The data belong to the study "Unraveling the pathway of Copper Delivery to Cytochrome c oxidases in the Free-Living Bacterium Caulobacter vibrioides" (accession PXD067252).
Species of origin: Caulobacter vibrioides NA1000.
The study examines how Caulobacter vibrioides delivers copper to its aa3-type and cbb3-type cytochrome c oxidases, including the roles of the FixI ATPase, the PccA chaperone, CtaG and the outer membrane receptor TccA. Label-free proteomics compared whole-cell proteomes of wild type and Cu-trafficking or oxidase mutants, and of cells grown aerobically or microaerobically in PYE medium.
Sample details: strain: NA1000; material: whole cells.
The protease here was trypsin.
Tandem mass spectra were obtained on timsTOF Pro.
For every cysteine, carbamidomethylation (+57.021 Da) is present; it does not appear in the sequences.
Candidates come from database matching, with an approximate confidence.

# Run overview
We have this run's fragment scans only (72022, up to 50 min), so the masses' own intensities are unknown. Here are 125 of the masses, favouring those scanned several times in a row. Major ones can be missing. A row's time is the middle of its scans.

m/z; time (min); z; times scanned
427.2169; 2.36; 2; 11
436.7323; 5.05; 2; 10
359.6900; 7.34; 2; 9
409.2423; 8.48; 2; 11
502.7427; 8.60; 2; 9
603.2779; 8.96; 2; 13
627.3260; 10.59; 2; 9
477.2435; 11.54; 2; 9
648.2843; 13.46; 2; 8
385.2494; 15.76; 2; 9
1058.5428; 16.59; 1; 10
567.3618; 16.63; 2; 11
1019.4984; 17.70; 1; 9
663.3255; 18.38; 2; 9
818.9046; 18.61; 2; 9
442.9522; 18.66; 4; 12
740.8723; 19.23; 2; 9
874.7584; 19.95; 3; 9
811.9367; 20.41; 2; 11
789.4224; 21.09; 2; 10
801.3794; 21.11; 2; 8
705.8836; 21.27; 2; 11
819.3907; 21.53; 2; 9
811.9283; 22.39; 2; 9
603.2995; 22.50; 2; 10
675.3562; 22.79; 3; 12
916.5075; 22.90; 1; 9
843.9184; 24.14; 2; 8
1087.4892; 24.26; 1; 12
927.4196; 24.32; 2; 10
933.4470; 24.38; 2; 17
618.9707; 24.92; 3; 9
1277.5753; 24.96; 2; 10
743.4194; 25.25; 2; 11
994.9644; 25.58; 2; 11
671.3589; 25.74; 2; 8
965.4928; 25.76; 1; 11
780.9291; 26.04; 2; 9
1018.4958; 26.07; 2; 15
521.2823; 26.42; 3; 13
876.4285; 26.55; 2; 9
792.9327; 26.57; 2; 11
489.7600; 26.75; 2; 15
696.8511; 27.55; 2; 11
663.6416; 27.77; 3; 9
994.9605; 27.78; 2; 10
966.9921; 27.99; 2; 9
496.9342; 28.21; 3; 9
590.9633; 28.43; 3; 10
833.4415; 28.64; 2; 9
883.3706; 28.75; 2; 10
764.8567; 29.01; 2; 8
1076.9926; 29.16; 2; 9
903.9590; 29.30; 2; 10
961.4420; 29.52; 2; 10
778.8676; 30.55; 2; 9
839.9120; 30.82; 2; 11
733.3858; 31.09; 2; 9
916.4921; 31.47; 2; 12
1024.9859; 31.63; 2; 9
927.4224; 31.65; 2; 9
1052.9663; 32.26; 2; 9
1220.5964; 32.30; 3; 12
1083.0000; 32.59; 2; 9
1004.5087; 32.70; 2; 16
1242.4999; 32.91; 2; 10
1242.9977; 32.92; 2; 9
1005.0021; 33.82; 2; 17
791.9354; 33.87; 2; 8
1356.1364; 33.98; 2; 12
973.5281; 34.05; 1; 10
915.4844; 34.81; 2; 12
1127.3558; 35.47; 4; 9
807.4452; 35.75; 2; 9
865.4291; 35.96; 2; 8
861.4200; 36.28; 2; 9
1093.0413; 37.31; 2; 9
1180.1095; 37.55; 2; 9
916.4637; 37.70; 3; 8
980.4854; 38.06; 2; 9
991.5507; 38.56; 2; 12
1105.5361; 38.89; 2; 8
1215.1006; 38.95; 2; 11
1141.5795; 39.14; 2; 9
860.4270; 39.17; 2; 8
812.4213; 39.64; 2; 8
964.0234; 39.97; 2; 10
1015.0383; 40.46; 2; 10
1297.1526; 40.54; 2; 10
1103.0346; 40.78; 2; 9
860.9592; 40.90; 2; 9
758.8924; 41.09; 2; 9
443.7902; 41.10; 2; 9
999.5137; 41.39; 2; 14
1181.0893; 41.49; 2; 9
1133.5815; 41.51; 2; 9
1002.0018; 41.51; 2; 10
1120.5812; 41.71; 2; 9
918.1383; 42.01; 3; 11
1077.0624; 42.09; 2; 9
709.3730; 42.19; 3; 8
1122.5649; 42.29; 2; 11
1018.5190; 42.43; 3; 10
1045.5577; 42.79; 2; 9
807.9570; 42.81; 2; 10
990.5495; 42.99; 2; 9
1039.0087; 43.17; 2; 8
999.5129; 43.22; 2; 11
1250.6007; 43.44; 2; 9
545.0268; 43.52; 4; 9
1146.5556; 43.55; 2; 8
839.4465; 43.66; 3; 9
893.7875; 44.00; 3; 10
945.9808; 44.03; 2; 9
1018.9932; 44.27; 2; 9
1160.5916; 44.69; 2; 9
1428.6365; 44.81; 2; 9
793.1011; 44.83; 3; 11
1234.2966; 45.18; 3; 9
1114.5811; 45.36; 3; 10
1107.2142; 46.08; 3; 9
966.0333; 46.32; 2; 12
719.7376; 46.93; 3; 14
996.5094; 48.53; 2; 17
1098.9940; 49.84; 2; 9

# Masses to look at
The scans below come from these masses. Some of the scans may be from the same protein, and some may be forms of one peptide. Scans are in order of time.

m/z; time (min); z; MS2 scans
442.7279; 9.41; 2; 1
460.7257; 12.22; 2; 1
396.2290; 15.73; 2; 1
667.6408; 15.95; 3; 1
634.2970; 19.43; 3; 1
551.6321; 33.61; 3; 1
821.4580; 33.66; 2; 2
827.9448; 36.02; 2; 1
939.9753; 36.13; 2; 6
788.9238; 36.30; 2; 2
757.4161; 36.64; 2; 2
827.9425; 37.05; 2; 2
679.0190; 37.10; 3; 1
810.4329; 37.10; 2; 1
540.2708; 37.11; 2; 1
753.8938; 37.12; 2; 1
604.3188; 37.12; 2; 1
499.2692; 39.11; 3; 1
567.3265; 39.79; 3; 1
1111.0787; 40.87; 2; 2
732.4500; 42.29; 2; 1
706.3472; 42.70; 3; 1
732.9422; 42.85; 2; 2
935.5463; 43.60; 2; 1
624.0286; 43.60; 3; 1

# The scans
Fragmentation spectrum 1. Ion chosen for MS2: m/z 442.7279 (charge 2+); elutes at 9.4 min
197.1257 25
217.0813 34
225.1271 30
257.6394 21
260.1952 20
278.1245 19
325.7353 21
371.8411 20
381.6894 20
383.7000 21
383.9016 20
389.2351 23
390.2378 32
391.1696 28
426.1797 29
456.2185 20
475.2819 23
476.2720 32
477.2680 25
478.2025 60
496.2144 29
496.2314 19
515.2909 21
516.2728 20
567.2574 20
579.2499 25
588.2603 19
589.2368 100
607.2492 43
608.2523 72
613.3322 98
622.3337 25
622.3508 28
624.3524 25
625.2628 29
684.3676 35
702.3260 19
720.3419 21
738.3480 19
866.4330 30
Explained peaks:
260.20,y2 +IK
389.24,y3 +E
496.21,b4
625.26,b5 +E
738.35,b6 +I
478.20,b4-18
607.25,b5-18
720.34,b6-18
What it could be:
- FFSNEIK: fair, 80%
From: Phosphate acyltransferase (plsX, Q9A8I5), if the peptide is right

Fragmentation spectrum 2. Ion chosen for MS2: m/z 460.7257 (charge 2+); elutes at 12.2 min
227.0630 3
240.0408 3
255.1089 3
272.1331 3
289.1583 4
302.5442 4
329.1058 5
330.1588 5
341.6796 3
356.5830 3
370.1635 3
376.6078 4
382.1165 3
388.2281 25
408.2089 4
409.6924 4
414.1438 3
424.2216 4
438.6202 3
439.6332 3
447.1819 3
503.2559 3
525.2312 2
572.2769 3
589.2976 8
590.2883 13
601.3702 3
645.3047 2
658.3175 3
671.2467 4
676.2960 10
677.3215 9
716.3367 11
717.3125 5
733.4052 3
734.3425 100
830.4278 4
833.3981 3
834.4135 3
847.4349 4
Explained peaks:
289.16,y2 +NR
388.23,y3 +V
503.26,y4 +D
590.29,y5 +S
677.32,y6 +S
734.34,y7 +G
833.40,y8 +V
272.13,y2-17
572.28,y5-18
330.16,y6-18(2+)
716.34,y7-18
717.31,y7-17
408.21,y8-18(2+)
What it could be:
- SVGSSDVNR: firm, 99%
From: Uncharacterized protein (CCNA_01026, A0A0H3C6A8)

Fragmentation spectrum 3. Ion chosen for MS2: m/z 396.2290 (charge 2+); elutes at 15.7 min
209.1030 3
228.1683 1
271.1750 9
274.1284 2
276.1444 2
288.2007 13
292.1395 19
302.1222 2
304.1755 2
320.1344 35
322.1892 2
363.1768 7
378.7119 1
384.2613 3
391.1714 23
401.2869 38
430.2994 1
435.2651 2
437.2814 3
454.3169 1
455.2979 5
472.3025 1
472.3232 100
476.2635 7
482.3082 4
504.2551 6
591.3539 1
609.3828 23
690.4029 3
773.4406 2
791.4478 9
Explained peaks:
288.20,y2 +LR
401.29,y3 +I
472.32,y4 +A
609.38,y5 +H
320.13,b3 +(pyro)-EAH
391.17,b4 +A
504.26,b5 +I
271.18,y2-17
384.26,y3-17
455.30,y4-17
302.12,b3-18
292.14,a3
363.18,a4
476.26,a5
791.45,parent
209.10,int. AH
322.19,int. HAI
What it could be:
- (pyro)-EAHAILR: fair, 65%
- (pyro)-EAHALLR: speculative, 5%
From: Phosphate acyltransferase (plsX, Q9A8I5), if the peptide is right

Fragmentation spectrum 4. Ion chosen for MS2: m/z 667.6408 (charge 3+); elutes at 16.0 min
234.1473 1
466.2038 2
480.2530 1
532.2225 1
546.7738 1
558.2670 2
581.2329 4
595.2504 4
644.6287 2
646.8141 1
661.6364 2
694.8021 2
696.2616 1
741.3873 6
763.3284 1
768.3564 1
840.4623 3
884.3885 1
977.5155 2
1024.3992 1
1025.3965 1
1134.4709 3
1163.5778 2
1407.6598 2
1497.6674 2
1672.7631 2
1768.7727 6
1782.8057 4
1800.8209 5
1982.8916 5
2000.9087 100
Explained peaks:
234.15,y2 +SK
741.39,y7
840.46,y8 +V
977.52,y9 +H
546.77,y10(2+) +D
1163.58,y11 +A
646.81,y12(2+) +E
768.36,y15(2+) +EGG
1672.76,y16 +H
1800.82,y17 +Q
466.20,b4
595.25,b5 +E
1024.40,b10
581.23,b11(2+) +H
694.80,b14(2+) +VAG
763.33,b15(2+) +H
884.39,b17(2+) +IE
480.25,y9-18(2+)
1782.81,y17-18
661.64,parent-18(3+)
2000.91,parent
1025.40,b10 13C
What it could be:
- AEQHEGGEADHVAGHIESK: firm, 99%
From: Nickel-cobalt-cadmium resistance protein NccB (CCNA_02807, A0A0H3CAR8)

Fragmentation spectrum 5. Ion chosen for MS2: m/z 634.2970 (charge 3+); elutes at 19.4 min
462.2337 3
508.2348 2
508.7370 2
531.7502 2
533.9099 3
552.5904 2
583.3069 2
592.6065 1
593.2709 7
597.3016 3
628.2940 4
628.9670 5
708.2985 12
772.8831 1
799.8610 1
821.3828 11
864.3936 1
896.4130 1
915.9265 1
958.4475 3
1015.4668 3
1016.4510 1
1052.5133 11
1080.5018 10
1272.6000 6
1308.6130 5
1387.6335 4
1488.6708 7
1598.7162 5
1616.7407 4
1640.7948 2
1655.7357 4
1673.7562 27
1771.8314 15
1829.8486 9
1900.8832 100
Explained peaks:
462.23,y4
593.27,y5 +M
708.30,y6 +D
821.38,y7 +I
958.45,y8 +H
1015.47,y9 +G
508.23,y9(2+)
1272.60,y11 +KE
1387.63,y12 +D
1488.67,y13 +T
1616.74,y14 +Q
1673.76,y15 +G
1829.85,y17 +GV
1080.50,b11
597.30,b12(2+) +I
1308.61,b13 +D
1598.72,y14-18
799.86,y14-18(2+)
1655.74,y15-18
531.75,b11-18(2+)
1052.51,a11
628.29,parent-18(3+)
1900.88,parent
What it could be:
- AGVGQTDKEGHIDMSAER: firm, 99%
From: Nickel-cobalt-cadmium resistance protein NccB (CCNA_02807, A0A0H3CAR8)

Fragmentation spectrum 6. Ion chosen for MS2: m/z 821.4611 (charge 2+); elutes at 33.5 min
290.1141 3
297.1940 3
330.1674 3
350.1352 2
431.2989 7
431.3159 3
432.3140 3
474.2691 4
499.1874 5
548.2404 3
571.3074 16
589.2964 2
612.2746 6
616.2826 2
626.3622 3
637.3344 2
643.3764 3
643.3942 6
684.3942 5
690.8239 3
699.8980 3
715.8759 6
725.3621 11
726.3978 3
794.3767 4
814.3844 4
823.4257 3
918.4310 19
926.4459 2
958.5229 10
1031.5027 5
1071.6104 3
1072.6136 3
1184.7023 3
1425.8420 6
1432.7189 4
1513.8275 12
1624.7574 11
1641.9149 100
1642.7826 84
Explained peaks:
431.32,y3 +KRK
643.39,y5 +PD
958.52,y8 +SID
1071.61,y9 +I
1184.70,y10 +L
1425.84,y12 +LQ
330.17,b3 +TDL
571.31,b5 +QL
684.39,b6 +I
626.36,y5-17
1641.91,parent
1072.61,y9 13C
What it could be:
- TDLQLISIDPDKRK: firm, 99%
From: N-acetyl-gamma-glutamyl-phosphate reductase (argC, B8H555)

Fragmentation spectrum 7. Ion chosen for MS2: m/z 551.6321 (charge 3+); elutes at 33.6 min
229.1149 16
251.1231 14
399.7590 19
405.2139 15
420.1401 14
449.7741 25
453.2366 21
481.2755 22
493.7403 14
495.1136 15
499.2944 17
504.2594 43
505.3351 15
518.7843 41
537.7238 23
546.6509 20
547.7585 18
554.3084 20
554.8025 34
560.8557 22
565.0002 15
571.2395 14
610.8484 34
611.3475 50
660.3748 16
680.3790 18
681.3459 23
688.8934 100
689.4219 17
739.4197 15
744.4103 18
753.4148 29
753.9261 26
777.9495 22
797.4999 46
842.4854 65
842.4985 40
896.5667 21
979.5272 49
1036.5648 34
Explained peaks:
842.49,y8
1036.56,y10 +GH
518.78,y10(2+)
554.31,y11(2+) +A
610.85,y12(2+) +L
660.37,y13(2+) +V
688.89,y14(2+) +G
753.41,y15(2+) +E
680.38,y14-17(2+)
744.41,y15-18(2+)
681.35,b14-18(2+)
611.35,y12(2+) 13C
What it could be:
- FEGVLAGHGLNNAVVR: firm, 99%
From: UDP-3-O-acyl-N-acetylglucosamine deacetylase (lpxC, A0A0H3C9F2)

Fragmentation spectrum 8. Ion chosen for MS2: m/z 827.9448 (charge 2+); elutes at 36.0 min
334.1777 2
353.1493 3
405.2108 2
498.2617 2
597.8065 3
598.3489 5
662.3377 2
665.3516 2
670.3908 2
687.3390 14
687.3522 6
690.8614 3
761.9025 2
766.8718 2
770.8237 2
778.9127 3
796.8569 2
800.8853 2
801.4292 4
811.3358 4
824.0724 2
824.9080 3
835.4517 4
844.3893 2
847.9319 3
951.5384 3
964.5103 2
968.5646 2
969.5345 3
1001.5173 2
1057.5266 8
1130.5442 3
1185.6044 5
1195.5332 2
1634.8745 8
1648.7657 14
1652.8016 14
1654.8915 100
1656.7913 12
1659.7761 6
Explained peaks:
687.34,y7
1057.53,y10 +AWL
1185.60,y11 +Q
598.35,b5
968.56,b8 +AWL
951.54,b8-17
1654.89,parent
What it could be:
- KIEVQAWLPASDAAR: tentative, 60%
From: Nickel-cobalt-cadmium resistance protein NccB (CCNA_02807, A0A0H3CAR8), if the peptide is right

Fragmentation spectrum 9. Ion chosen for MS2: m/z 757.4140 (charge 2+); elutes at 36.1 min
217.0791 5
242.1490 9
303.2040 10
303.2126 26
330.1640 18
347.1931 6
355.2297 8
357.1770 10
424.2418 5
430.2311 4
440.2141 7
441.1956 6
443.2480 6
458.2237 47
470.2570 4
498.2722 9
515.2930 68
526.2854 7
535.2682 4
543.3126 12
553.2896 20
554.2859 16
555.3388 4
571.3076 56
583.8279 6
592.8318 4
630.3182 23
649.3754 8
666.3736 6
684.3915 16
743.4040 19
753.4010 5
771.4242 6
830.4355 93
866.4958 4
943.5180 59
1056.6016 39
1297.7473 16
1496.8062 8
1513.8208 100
Compared with scan 6, the neutral mass is about 128.09 Da lighter. Recurring here: scan 6's b3, b5 and b6. Moved by the same mass: that scan's y3 to 303.21 (y2 here), y5 to 515.29 (y4 here), y8 to 830.44 (y7 here), y9 to 943.52 (y8 here), y10 to 1056.60 (y9 here).
Explained peaks:
303.21,y2 +KR
515.29,y4 +PD
630.32,y5 +D
743.40,y6 +I
830.44,y7 +S
943.52,y8 +I
1056.60,y9 +L
592.83,y10(2+) +Q
1297.75,y11 +L
649.38,y11(2+)
217.08,b2 +TD
330.16,b3 +L
458.22,b4 +Q
571.31,b5 +L
684.39,b6 +I
771.42,b7 +S
583.83,y10-18(2+)
440.21,b4-18
441.20,b4-17
554.29,b5-17
866.50,b8-18
430.23,a4
543.31,a5
1513.82,parent
242.15,int. LQ
357.18,int. DLQ
470.26,int. DLQL
What it could be:
- TDLQLISIDPDKR: firm, 99%
From: N-acetyl-gamma-glutamyl-phosphate reductase (argC, B8H555)

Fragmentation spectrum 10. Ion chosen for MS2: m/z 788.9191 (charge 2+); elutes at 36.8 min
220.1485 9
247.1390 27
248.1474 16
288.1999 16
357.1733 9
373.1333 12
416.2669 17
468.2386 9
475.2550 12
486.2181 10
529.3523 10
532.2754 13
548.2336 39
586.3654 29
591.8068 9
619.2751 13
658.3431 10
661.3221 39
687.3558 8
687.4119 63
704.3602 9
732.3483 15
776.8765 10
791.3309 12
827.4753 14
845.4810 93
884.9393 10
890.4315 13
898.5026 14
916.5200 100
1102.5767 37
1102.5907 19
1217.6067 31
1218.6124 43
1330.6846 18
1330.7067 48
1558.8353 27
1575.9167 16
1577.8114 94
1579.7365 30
Explained peaks:
288.20,y2 +IR
416.27,y3 +Q
529.35,y4 +L
586.37,y5 +G
687.41,y6 +T
845.48,y8 +GT
916.52,y9 +A
1102.59,y11 +GE
1217.61,y12 +D
1330.71,y13 +I
475.26,b4
532.28,b5 +G
661.32,b6 +E
732.35,b7 +A
890.43,b9 +GT
827.48,y8-18
898.50,y9-18
704.36,a7
373.13,int. DGEA
1218.61,y12 13C
What it could be:
- VFIDGEAGTTGLQIR: firm, 99%
From: N-acetyl-gamma-glutamyl-phosphate reductase (argC, B8H555)

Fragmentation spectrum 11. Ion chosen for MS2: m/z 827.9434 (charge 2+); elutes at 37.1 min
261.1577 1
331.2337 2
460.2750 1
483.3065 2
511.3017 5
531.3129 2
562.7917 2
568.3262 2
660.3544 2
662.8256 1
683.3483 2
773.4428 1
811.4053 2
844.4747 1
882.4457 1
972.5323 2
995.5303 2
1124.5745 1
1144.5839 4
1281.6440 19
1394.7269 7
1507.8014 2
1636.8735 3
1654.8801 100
Explained peaks:
331.23,y3 +LAK
460.28,y4 +E
531.31,y5 +A
660.35,y6 +E
773.44,y7 +I
844.47,y8 +A
972.53,y10 +GA
1144.58,y12 +GD
1281.64,y13 +H
1394.73,y14 +L
1507.80,y15 +L
261.16,b2 +FL
511.30,b4 +LH
568.33,b5 +G
683.35,b6 +D
811.41,b8 +GA
882.45,b9 +A
995.53,b10 +I
1124.57,b11 +E
562.79,b11(2+)
662.83,b13(2+) +AE
483.31,a4
1654.88,parent
What it could be:
- FLLHGDGAAIEAELAK: firm, 99%
From: Phosphate acyltransferase (plsX, Q9A8I5)

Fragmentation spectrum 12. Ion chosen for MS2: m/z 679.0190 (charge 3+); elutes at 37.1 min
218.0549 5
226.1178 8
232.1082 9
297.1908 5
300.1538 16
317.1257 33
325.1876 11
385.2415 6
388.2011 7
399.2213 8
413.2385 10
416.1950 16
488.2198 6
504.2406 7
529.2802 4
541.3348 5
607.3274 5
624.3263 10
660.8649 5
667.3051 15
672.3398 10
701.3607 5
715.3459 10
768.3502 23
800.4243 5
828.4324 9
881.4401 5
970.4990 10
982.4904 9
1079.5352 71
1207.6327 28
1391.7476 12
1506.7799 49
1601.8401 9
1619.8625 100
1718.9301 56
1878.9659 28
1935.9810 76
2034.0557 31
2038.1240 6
Explained peaks:
504.24,y4
667.31,y5 +Y
768.35,y6 +T
881.44,y7 +L
982.49,y8 +T
1079.54,y9 +P
1207.63,y10 +K
660.86,y11(2+) +I
1391.75,y12 +A
1506.78,y13 +D
1619.86,y14 +I
1718.93,y15 +V
1878.97,y16 +C
1935.98,y17 +G
317.13,b3 +VGC
416.20,b4 +V
529.28,b5 +I
715.35,b7 +DA
828.43,b8 +I
1601.84,y14-18
388.20,a4
300.15,int. IDA
399.22,int. VIDA
413.24,int. IDAI
488.22,int. CVID
What it could be:
- VGCVIDAIKPTLTYEEAR: firm, 99%
From: Uncharacterized protein (CCNA_01026, A0A0H3C6A8)

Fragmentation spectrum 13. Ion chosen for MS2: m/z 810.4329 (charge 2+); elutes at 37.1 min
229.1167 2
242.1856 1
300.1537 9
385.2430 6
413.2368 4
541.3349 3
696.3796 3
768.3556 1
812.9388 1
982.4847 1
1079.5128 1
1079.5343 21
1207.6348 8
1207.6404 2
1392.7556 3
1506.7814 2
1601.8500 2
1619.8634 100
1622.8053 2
Compared with scan 12, the neutral mass is about 415.18 Da lighter. Recurring here: scan 12's y6, y8, y9, y10 and y13. Shifted by that mass: scan 12's b7 to 300.15 (b3 here).
Explained peaks:
768.36,y6
982.48,y8 +TL
1079.53,y9 +P
1207.63,y10 +K
696.38,y12(2+) +AI
1506.78,y13 +D
229.12,b2 +ID
300.15,b3 +A
413.24,b4 +I
541.33,b5 +K
385.24,a4
1619.86,parent
What it could be:
- IDAIKPTLTYEEAR: firm, 99%
From: Uncharacterized protein (CCNA_01026, A0A0H3C6A8)

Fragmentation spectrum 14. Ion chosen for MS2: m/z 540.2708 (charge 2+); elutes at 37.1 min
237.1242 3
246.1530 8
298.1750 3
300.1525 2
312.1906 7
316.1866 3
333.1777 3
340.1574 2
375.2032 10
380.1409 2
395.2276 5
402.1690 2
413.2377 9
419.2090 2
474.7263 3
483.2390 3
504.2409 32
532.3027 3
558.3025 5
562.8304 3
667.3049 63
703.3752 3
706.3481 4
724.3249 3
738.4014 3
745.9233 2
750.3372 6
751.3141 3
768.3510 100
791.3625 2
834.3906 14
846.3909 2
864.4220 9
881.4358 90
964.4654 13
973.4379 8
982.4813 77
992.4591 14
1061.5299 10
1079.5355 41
Against scan 13, the neutral mass is about 540.32 Da lighter. Shared peaks include scan 13's y6 and y8. Shifted by that mass: that scan's y10 to 667.30 (y5 here).
Explained peaks:
246.15,y2 +AR
375.20,y3 +E
504.24,y4 +E
667.30,y5 +Y
768.35,y6 +T
881.44,y7 +L
982.48,y8 +T
312.19,b3 +PTL
413.24,b4 +T
834.39,b7 +YEE
750.34,y6-18
751.31,y6-17
964.47,y8-18
483.24,y8-17(2+)
395.23,b4-18
1079.54,parent
298.18,int. TLT-18
316.19,int. TLT
What it could be:
- PTLTYEEAR: firm, 99%
From: Uncharacterized protein (CCNA_01026, A0A0H3C6A8)

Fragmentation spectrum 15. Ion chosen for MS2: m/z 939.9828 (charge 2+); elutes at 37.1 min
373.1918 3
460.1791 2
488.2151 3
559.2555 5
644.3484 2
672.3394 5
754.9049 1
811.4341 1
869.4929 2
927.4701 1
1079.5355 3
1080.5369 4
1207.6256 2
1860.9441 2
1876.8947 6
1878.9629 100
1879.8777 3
Against scan 12, this peptide measures about 156.08 Da lighter. Shared peaks include scan 12's y9 and y10. Moved by the same mass: that scan's b5 to 373.19 (b3 here), b7 to 559.26 (b5 here), b8 to 672.34 (b6 here).
Explained peaks:
1079.54,y9
1207.63,y10 +K
373.19,b3 +CVI
488.22,b4 +D
559.26,b5 +A
672.34,b6 +I
644.35,a6
1878.96,parent
What it could be:
- CVIDAIKPTLTYEEAR: good, 90%
From: Uncharacterized protein (CCNA_01026, A0A0H3C6A8)

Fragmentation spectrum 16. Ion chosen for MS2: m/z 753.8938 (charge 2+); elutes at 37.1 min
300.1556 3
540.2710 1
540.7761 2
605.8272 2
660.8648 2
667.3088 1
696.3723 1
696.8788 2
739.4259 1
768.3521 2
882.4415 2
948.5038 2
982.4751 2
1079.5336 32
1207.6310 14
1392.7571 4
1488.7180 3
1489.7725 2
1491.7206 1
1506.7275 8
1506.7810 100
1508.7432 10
Against scan 13, this peptide measures about 113.08 Da lighter. Shared peaks include scan 13's y6, y8, y9, y10 and y12(2+). Shifted by that mass: scan 13's b4 to 300.16 (b3 here).
Explained peaks:
667.31,y5
768.35,y6 +T
982.48,y8 +TL
1079.53,y9 +P
540.27,y9(2+)
1207.63,y10 +K
660.86,y11(2+) +I
696.37,y12(2+) +A
300.16,b3 +DAI
739.43,b7
1506.78,parent
696.88,y12(2+) 13C
What it could be:
- DAIKPTLTYEEAR: firm, 99%
From: Uncharacterized protein (CCNA_01026, A0A0H3C6A8)

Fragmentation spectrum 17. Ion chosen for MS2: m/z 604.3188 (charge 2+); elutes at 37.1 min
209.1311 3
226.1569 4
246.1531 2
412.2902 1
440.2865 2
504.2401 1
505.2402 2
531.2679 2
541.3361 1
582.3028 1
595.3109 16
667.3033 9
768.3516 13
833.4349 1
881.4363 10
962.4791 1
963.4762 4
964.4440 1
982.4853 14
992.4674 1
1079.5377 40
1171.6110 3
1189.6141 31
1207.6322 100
Against scan 14, the neutral mass is about 128.10 Da heavier. Shared peaks include scan 14's y2, y4, y5, y6, y7 and y8. Shifted by that mass: scan 14's b3 to 440.29 (b4 here), b4 to 541.34 (b5 here), b7 to 962.48 (b8 here).
Explained peaks:
246.15,y2 +AR
504.24,y4 +EE
667.30,y5 +Y
768.35,y6 +T
881.44,y7 +L
982.49,y8 +T
1079.54,y9 +P
226.16,b2 +KP
440.29,b4 +TL
541.34,b5 +T
833.43,b7 +YE
962.48,b8 +E
531.27,y9-18(2+)
209.13,b2-17
412.29,a4
595.31,parent-18(2+)
1207.63,parent
What it could be:
- KPTLTYEEAR: firm, 99%
From: Uncharacterized protein (CCNA_01026, A0A0H3C6A8)

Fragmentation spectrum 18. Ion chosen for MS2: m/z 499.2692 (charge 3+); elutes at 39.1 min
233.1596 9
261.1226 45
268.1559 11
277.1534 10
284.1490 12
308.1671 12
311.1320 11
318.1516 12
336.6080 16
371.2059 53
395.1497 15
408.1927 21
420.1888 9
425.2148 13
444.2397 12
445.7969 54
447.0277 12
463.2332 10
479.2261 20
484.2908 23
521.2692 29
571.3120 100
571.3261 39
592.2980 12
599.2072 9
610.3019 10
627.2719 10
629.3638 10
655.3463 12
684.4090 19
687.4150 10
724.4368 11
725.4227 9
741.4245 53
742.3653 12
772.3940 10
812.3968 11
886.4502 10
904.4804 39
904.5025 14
Explained peaks:
371.21,y3 +SHK
484.29,y4 +L
571.33,y5 +S
684.41,y6 +L
741.42,y7 +G
904.48,y8 +Y
479.23,b4
812.40,b7 +IYG
277.15,y5-18(2+)
444.24,y8-17(2+)
655.35,y11-18(2+)
408.19,int. PYF
425.21,int. SLSH
What it could be:
- APYFIYGLSLSHK: firm, 99%
From: N-acetyl-gamma-glutamyl-phosphate reductase (argC, B8H555)

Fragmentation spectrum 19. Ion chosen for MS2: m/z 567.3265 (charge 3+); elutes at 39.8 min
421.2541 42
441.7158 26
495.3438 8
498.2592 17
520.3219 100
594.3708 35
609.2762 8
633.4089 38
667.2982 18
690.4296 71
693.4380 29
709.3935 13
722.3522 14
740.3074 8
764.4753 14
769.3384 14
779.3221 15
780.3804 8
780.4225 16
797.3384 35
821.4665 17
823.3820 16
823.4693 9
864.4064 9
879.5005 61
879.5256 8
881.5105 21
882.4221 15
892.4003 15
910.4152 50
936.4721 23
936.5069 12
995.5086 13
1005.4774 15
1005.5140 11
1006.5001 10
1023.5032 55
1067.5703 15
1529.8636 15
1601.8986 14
Explained peaks:
421.25,y3 +FVR
520.32,y4 +V
633.41,y5 +I
690.43,y6 +G
821.47,y7 +M
936.51,y8 +D
1529.86,y14
594.37,b6
693.44,b7 +V
764.48,b8 +A
879.50,b9 +D
1067.57,b11 +MG
What it could be:
- VAVRPAVADMGIVFVR: firm, 99%
From: UDP-3-O-acyl-N-acetylglucosamine deacetylase (lpxC, A0A0H3C9F2)

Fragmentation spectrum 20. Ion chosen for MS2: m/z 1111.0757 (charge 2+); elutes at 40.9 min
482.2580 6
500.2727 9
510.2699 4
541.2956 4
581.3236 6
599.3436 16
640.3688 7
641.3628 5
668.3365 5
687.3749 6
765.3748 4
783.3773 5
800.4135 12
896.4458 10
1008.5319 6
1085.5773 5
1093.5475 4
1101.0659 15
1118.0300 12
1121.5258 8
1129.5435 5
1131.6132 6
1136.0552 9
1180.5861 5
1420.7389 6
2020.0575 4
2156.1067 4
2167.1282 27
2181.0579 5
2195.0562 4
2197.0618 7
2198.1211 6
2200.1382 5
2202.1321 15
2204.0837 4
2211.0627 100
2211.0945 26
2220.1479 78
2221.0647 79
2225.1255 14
Explained peaks:
510.27,y4
668.34,y6 +AS
783.38,y7 +D
896.45,y8 +I
1420.74,y13
2020.06,y19
500.27,b5
599.34,b6 +V
800.41,b8 +SN
482.26,b5-18
581.32,b6-18
2220.15,parent
What it could be:
- EAVSLVSNPNTVIIDASTAYR selected as M+1: fair, 70%
- EAVSLVSDPNTVIIDASTAYR: speculative, 15%
From: N-acetyl-gamma-glutamyl-phosphate reductase (argC, B8H555), if the peptide is right

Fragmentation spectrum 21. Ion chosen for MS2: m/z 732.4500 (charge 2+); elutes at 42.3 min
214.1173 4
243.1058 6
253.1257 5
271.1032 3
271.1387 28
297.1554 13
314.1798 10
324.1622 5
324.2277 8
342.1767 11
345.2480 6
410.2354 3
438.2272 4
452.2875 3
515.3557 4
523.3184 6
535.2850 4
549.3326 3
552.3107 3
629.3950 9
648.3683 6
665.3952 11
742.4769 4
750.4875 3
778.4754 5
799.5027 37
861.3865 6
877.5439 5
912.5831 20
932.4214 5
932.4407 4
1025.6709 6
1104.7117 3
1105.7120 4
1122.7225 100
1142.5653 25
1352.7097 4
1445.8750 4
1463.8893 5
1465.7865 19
Explained peaks:
345.25,y3 +VVK
515.36,y5 +GI
629.40,y6 +N
742.48,y7 +L
799.50,y8 +G
912.58,y9 +L
1025.67,y10 +L
1122.72,y11 +P
214.12,b2 +VN
271.14,b3 +G
342.18,b4 +A
552.31,b6 +PL
665.40,b7 +L
253.13,b3-18
324.16,b4-18
535.29,b6-17
648.37,b7-17
314.18,a4
1463.89,parent
243.11,int. NGA
What it could be:
- VNGAPLLGLNGIVVK: firm, 99%
From: Phosphate acyltransferase (plsX, Q9A8I5)
Another precursor seems to contribute: LPLPLAAGYTYMR (2+), giving b3 324.23, y7 861.39, y8 932.42, y10 1142.57

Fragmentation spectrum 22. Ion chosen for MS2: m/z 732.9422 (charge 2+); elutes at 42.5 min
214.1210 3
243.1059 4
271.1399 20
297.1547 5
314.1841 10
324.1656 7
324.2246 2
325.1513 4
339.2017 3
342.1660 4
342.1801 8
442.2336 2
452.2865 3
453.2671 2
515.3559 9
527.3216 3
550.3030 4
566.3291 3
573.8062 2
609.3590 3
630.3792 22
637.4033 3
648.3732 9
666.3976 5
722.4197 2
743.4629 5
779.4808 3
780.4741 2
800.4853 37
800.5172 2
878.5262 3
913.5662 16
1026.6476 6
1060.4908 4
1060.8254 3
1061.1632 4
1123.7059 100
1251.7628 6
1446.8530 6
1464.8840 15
Against scan 21, the neutral mass is about 0.98 Da heavier. The peaks in common include scan 21's b2, b3, b4 and y5. Shifted by that mass: that scan's y6 to 630.38, y7 to 743.46, y8 to 800.49, y9 to 913.57, y10 to 1026.65.
Explained peaks:
515.36,y5
630.38,y6 +N(deam)
743.46,y7 +L
800.49,y8 +G
913.57,y9 +L
1026.65,y10 +L
1123.71,y11 +P
1251.76,y13 +GA
214.12,b2 +VN
271.14,b3 +G
342.18,b4 +A
722.42,b8
324.17,b4-18
325.15,b4-17
648.37,b7-17
314.18,a4
1464.88,parent
243.11,int. NGA
324.22,int. PLL
339.20,int. GAPL
609.36,int. PLLGLN(deam)
What it could be:
- VNGAPLLGLN(deam)GIVVK: firm, 98%
From: Phosphate acyltransferase (plsX, Q9A8I5)

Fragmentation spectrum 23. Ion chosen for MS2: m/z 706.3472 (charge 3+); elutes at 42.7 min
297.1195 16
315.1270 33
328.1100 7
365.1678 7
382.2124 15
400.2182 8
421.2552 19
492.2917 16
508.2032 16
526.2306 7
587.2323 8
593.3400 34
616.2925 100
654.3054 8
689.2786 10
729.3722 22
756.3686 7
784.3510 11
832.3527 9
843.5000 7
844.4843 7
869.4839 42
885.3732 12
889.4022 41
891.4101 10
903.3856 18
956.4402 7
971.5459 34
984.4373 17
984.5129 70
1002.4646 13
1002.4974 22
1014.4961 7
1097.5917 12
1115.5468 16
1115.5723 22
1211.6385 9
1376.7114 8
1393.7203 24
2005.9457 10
Explained peaks:
616.29,y6
729.37,y7 +L
889.40,y8 +C
1002.50,y9 +L
1115.57,y10 +I
832.35,b8
903.39,b9 +A
1002.46,b10 +V
1115.55,b11 +I
1014.50,y19-18(2+)
885.37,b9-18
984.44,b10-18
What it could be:
- AEMLNSADAVILCLPDDAAK: good, 90%
From: N-acetyl-gamma-glutamyl-phosphate reductase (argC, B8H555)

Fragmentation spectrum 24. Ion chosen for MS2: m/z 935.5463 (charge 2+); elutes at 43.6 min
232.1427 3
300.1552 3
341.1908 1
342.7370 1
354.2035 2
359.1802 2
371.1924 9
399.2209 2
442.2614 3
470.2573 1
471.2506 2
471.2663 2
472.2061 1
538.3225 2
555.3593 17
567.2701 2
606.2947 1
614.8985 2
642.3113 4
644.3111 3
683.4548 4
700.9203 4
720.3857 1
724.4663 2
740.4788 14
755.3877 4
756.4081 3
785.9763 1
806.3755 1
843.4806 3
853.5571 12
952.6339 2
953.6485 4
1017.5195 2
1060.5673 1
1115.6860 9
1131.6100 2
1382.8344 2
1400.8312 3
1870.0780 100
Explained peaks:
232.14,y2 +GR
555.36,y5 +PII
683.45,y6 +K
740.48,y7 +G
853.56,y8 +L
952.63,y9 +V
1115.69,y10 +Y
614.90,y11(2+) +L
1400.83,y13 +GD
700.92,y13(2+)
785.98,y15(2+) +AV
843.48,y16(2+) +D
300.16,b3 +ALD
371.19,b4 +A
470.26,b5 +V
642.31,b7 +GD
755.39,b8 +L
1017.52,b10 +YV
1382.83,y13-18
1870.08,parent
399.22,int. LDAV
What it could be:
- ALDAVGDLYVLGKPIIGR: firm, 99%
From: UDP-3-O-acyl-N-acetylglucosamine deacetylase (lpxC, A0A0H3C9F2)

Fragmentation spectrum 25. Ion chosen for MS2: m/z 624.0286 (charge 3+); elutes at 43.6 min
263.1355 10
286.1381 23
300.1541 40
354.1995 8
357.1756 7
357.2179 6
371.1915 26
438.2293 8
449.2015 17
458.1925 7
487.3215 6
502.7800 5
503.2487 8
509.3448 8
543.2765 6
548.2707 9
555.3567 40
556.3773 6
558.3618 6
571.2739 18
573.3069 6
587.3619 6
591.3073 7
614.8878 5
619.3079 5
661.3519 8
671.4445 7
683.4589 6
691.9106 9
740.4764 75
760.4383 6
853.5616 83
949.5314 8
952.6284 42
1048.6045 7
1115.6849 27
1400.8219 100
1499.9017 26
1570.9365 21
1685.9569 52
Same neutral mass as scan 24, in a different charge state and at about the same time. Shared peaks include scan 24's y5, y6, y7, y8, y9, y10, y11(2+) and y13.
Explained peaks:
555.36,y5
683.46,y6 +K
740.48,y7 +G
853.56,y8 +L
952.63,y9 +V
1115.68,y10 +Y
614.89,y11(2+) +L
1400.82,y13 +GD
1499.90,y14 +V
1570.94,y15 +A
1685.96,y16 +D
300.15,b3 +ALD
371.19,b4 +A
691.91,y13-18(2+)
286.14,int. DAV
449.20,int. GDLY
What it could be:
- ALDAVGDLYVLGKPIIGR: firm, 99%
From: UDP-3-O-acyl-N-acetylglucosamine deacetylase (lpxC, A0A0H3C9F2)

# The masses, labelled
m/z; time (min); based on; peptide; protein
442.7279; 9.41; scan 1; FFSNEIK (uncertain); plsX, if the peptide is right
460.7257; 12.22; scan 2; SVGSSDVNR; Uncharacterized protein (A0A0H3C6A8)
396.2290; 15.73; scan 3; (pyro)-EAHAILR (uncertain); plsX, if the peptide is right
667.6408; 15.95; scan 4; AEQHEGGEADHVAGHIESK; Nickel-cobalt-cadmium resistance protein NccB (A0A0H3CAR8)
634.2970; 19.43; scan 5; AGVGQTDKEGHIDMSAER; Nickel-cobalt-cadmium resistance protein NccB (A0A0H3CAR8)
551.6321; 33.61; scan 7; FEGVLAGHGLNNAVVR; lpxC
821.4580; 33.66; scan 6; TDLQLISIDPDKRK; argC
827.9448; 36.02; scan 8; KIEVQAWLPASDAAR (uncertain); Nickel-cobalt-cadmium resistance protein NccB (A0A0H3CAR8), if the peptide is right
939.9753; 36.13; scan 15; CVIDAIKPTLTYEEAR; Uncharacterized protein (A0A0H3C6A8)
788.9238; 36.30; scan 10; VFIDGEAGTTGLQIR; argC
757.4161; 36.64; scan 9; TDLQLISIDPDKR; argC
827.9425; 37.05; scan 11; FLLHGDGAAIEAELAK; plsX
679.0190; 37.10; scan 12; VGCVIDAIKPTLTYEEAR; Uncharacterized protein (A0A0H3C6A8)
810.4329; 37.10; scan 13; IDAIKPTLTYEEAR; Uncharacterized protein (A0A0H3C6A8)
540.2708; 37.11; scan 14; PTLTYEEAR; Uncharacterized protein (A0A0H3C6A8)
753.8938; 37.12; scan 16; DAIKPTLTYEEAR; Uncharacterized protein (A0A0H3C6A8)
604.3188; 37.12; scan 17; KPTLTYEEAR; Uncharacterized protein (A0A0H3C6A8)
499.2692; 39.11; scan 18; APYFIYGLSLSHK; argC
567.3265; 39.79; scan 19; VAVRPAVADMGIVFVR; lpxC
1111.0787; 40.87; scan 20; EAVSLVSNPNTVIIDASTAYR selected as M+1 (uncertain); argC, if the peptide is right
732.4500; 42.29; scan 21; VNGAPLLGLNGIVVK; plsX
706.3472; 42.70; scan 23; AEMLNSADAVILCLPDDAAK; argC
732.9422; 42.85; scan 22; VNGAPLLGLN(deam)GIVVK; plsX
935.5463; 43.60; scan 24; ALDAVGDLYVLGKPIIGR; lpxC
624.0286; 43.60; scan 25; ALDAVGDLYVLGKPIIGR; lpxC

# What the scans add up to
- Scans 2, 12, 13, 14, 15, 16 and 17: 7 peptides of Uncharacterized protein (CCNA_01026, A0A0H3C6A8). These scans cover residues 108-125 and 156-164 of its 239 residues.
- Scans 4 and 5: 2 peptides of Nickel-cobalt-cadmium resistance protein NccB (CCNA_02807, A0A0H3CAR8). These scans cover residues 46-82 of its 411 residues. Scan 8 may belong here too.
- Scans 6, 9, 10, 18 and 23: 5 peptides of N-acetyl-gamma-glutamyl-phosphate reductase (argC, B8H555). These scans cover residues 7-21, 28-41, 47-66 and 172-184 of its 317 residues. Scan 20 may belong here too.
- Scans 7, 19, 24 and 25: 3 peptides of UDP-3-O-acyl-N-acetylglucosamine deacetylase (lpxC, A0A0H3C9F2). These scans cover residues 30-45 and 243-276 of its 298 residues.
- Scans 11, 21 and 22: 2 peptides of Phosphate acyltransferase (plsX, Q9A8I5). These scans cover residues 37-52 and 286-300 of its 360 residues. Scans 1 and 3 may belong here too.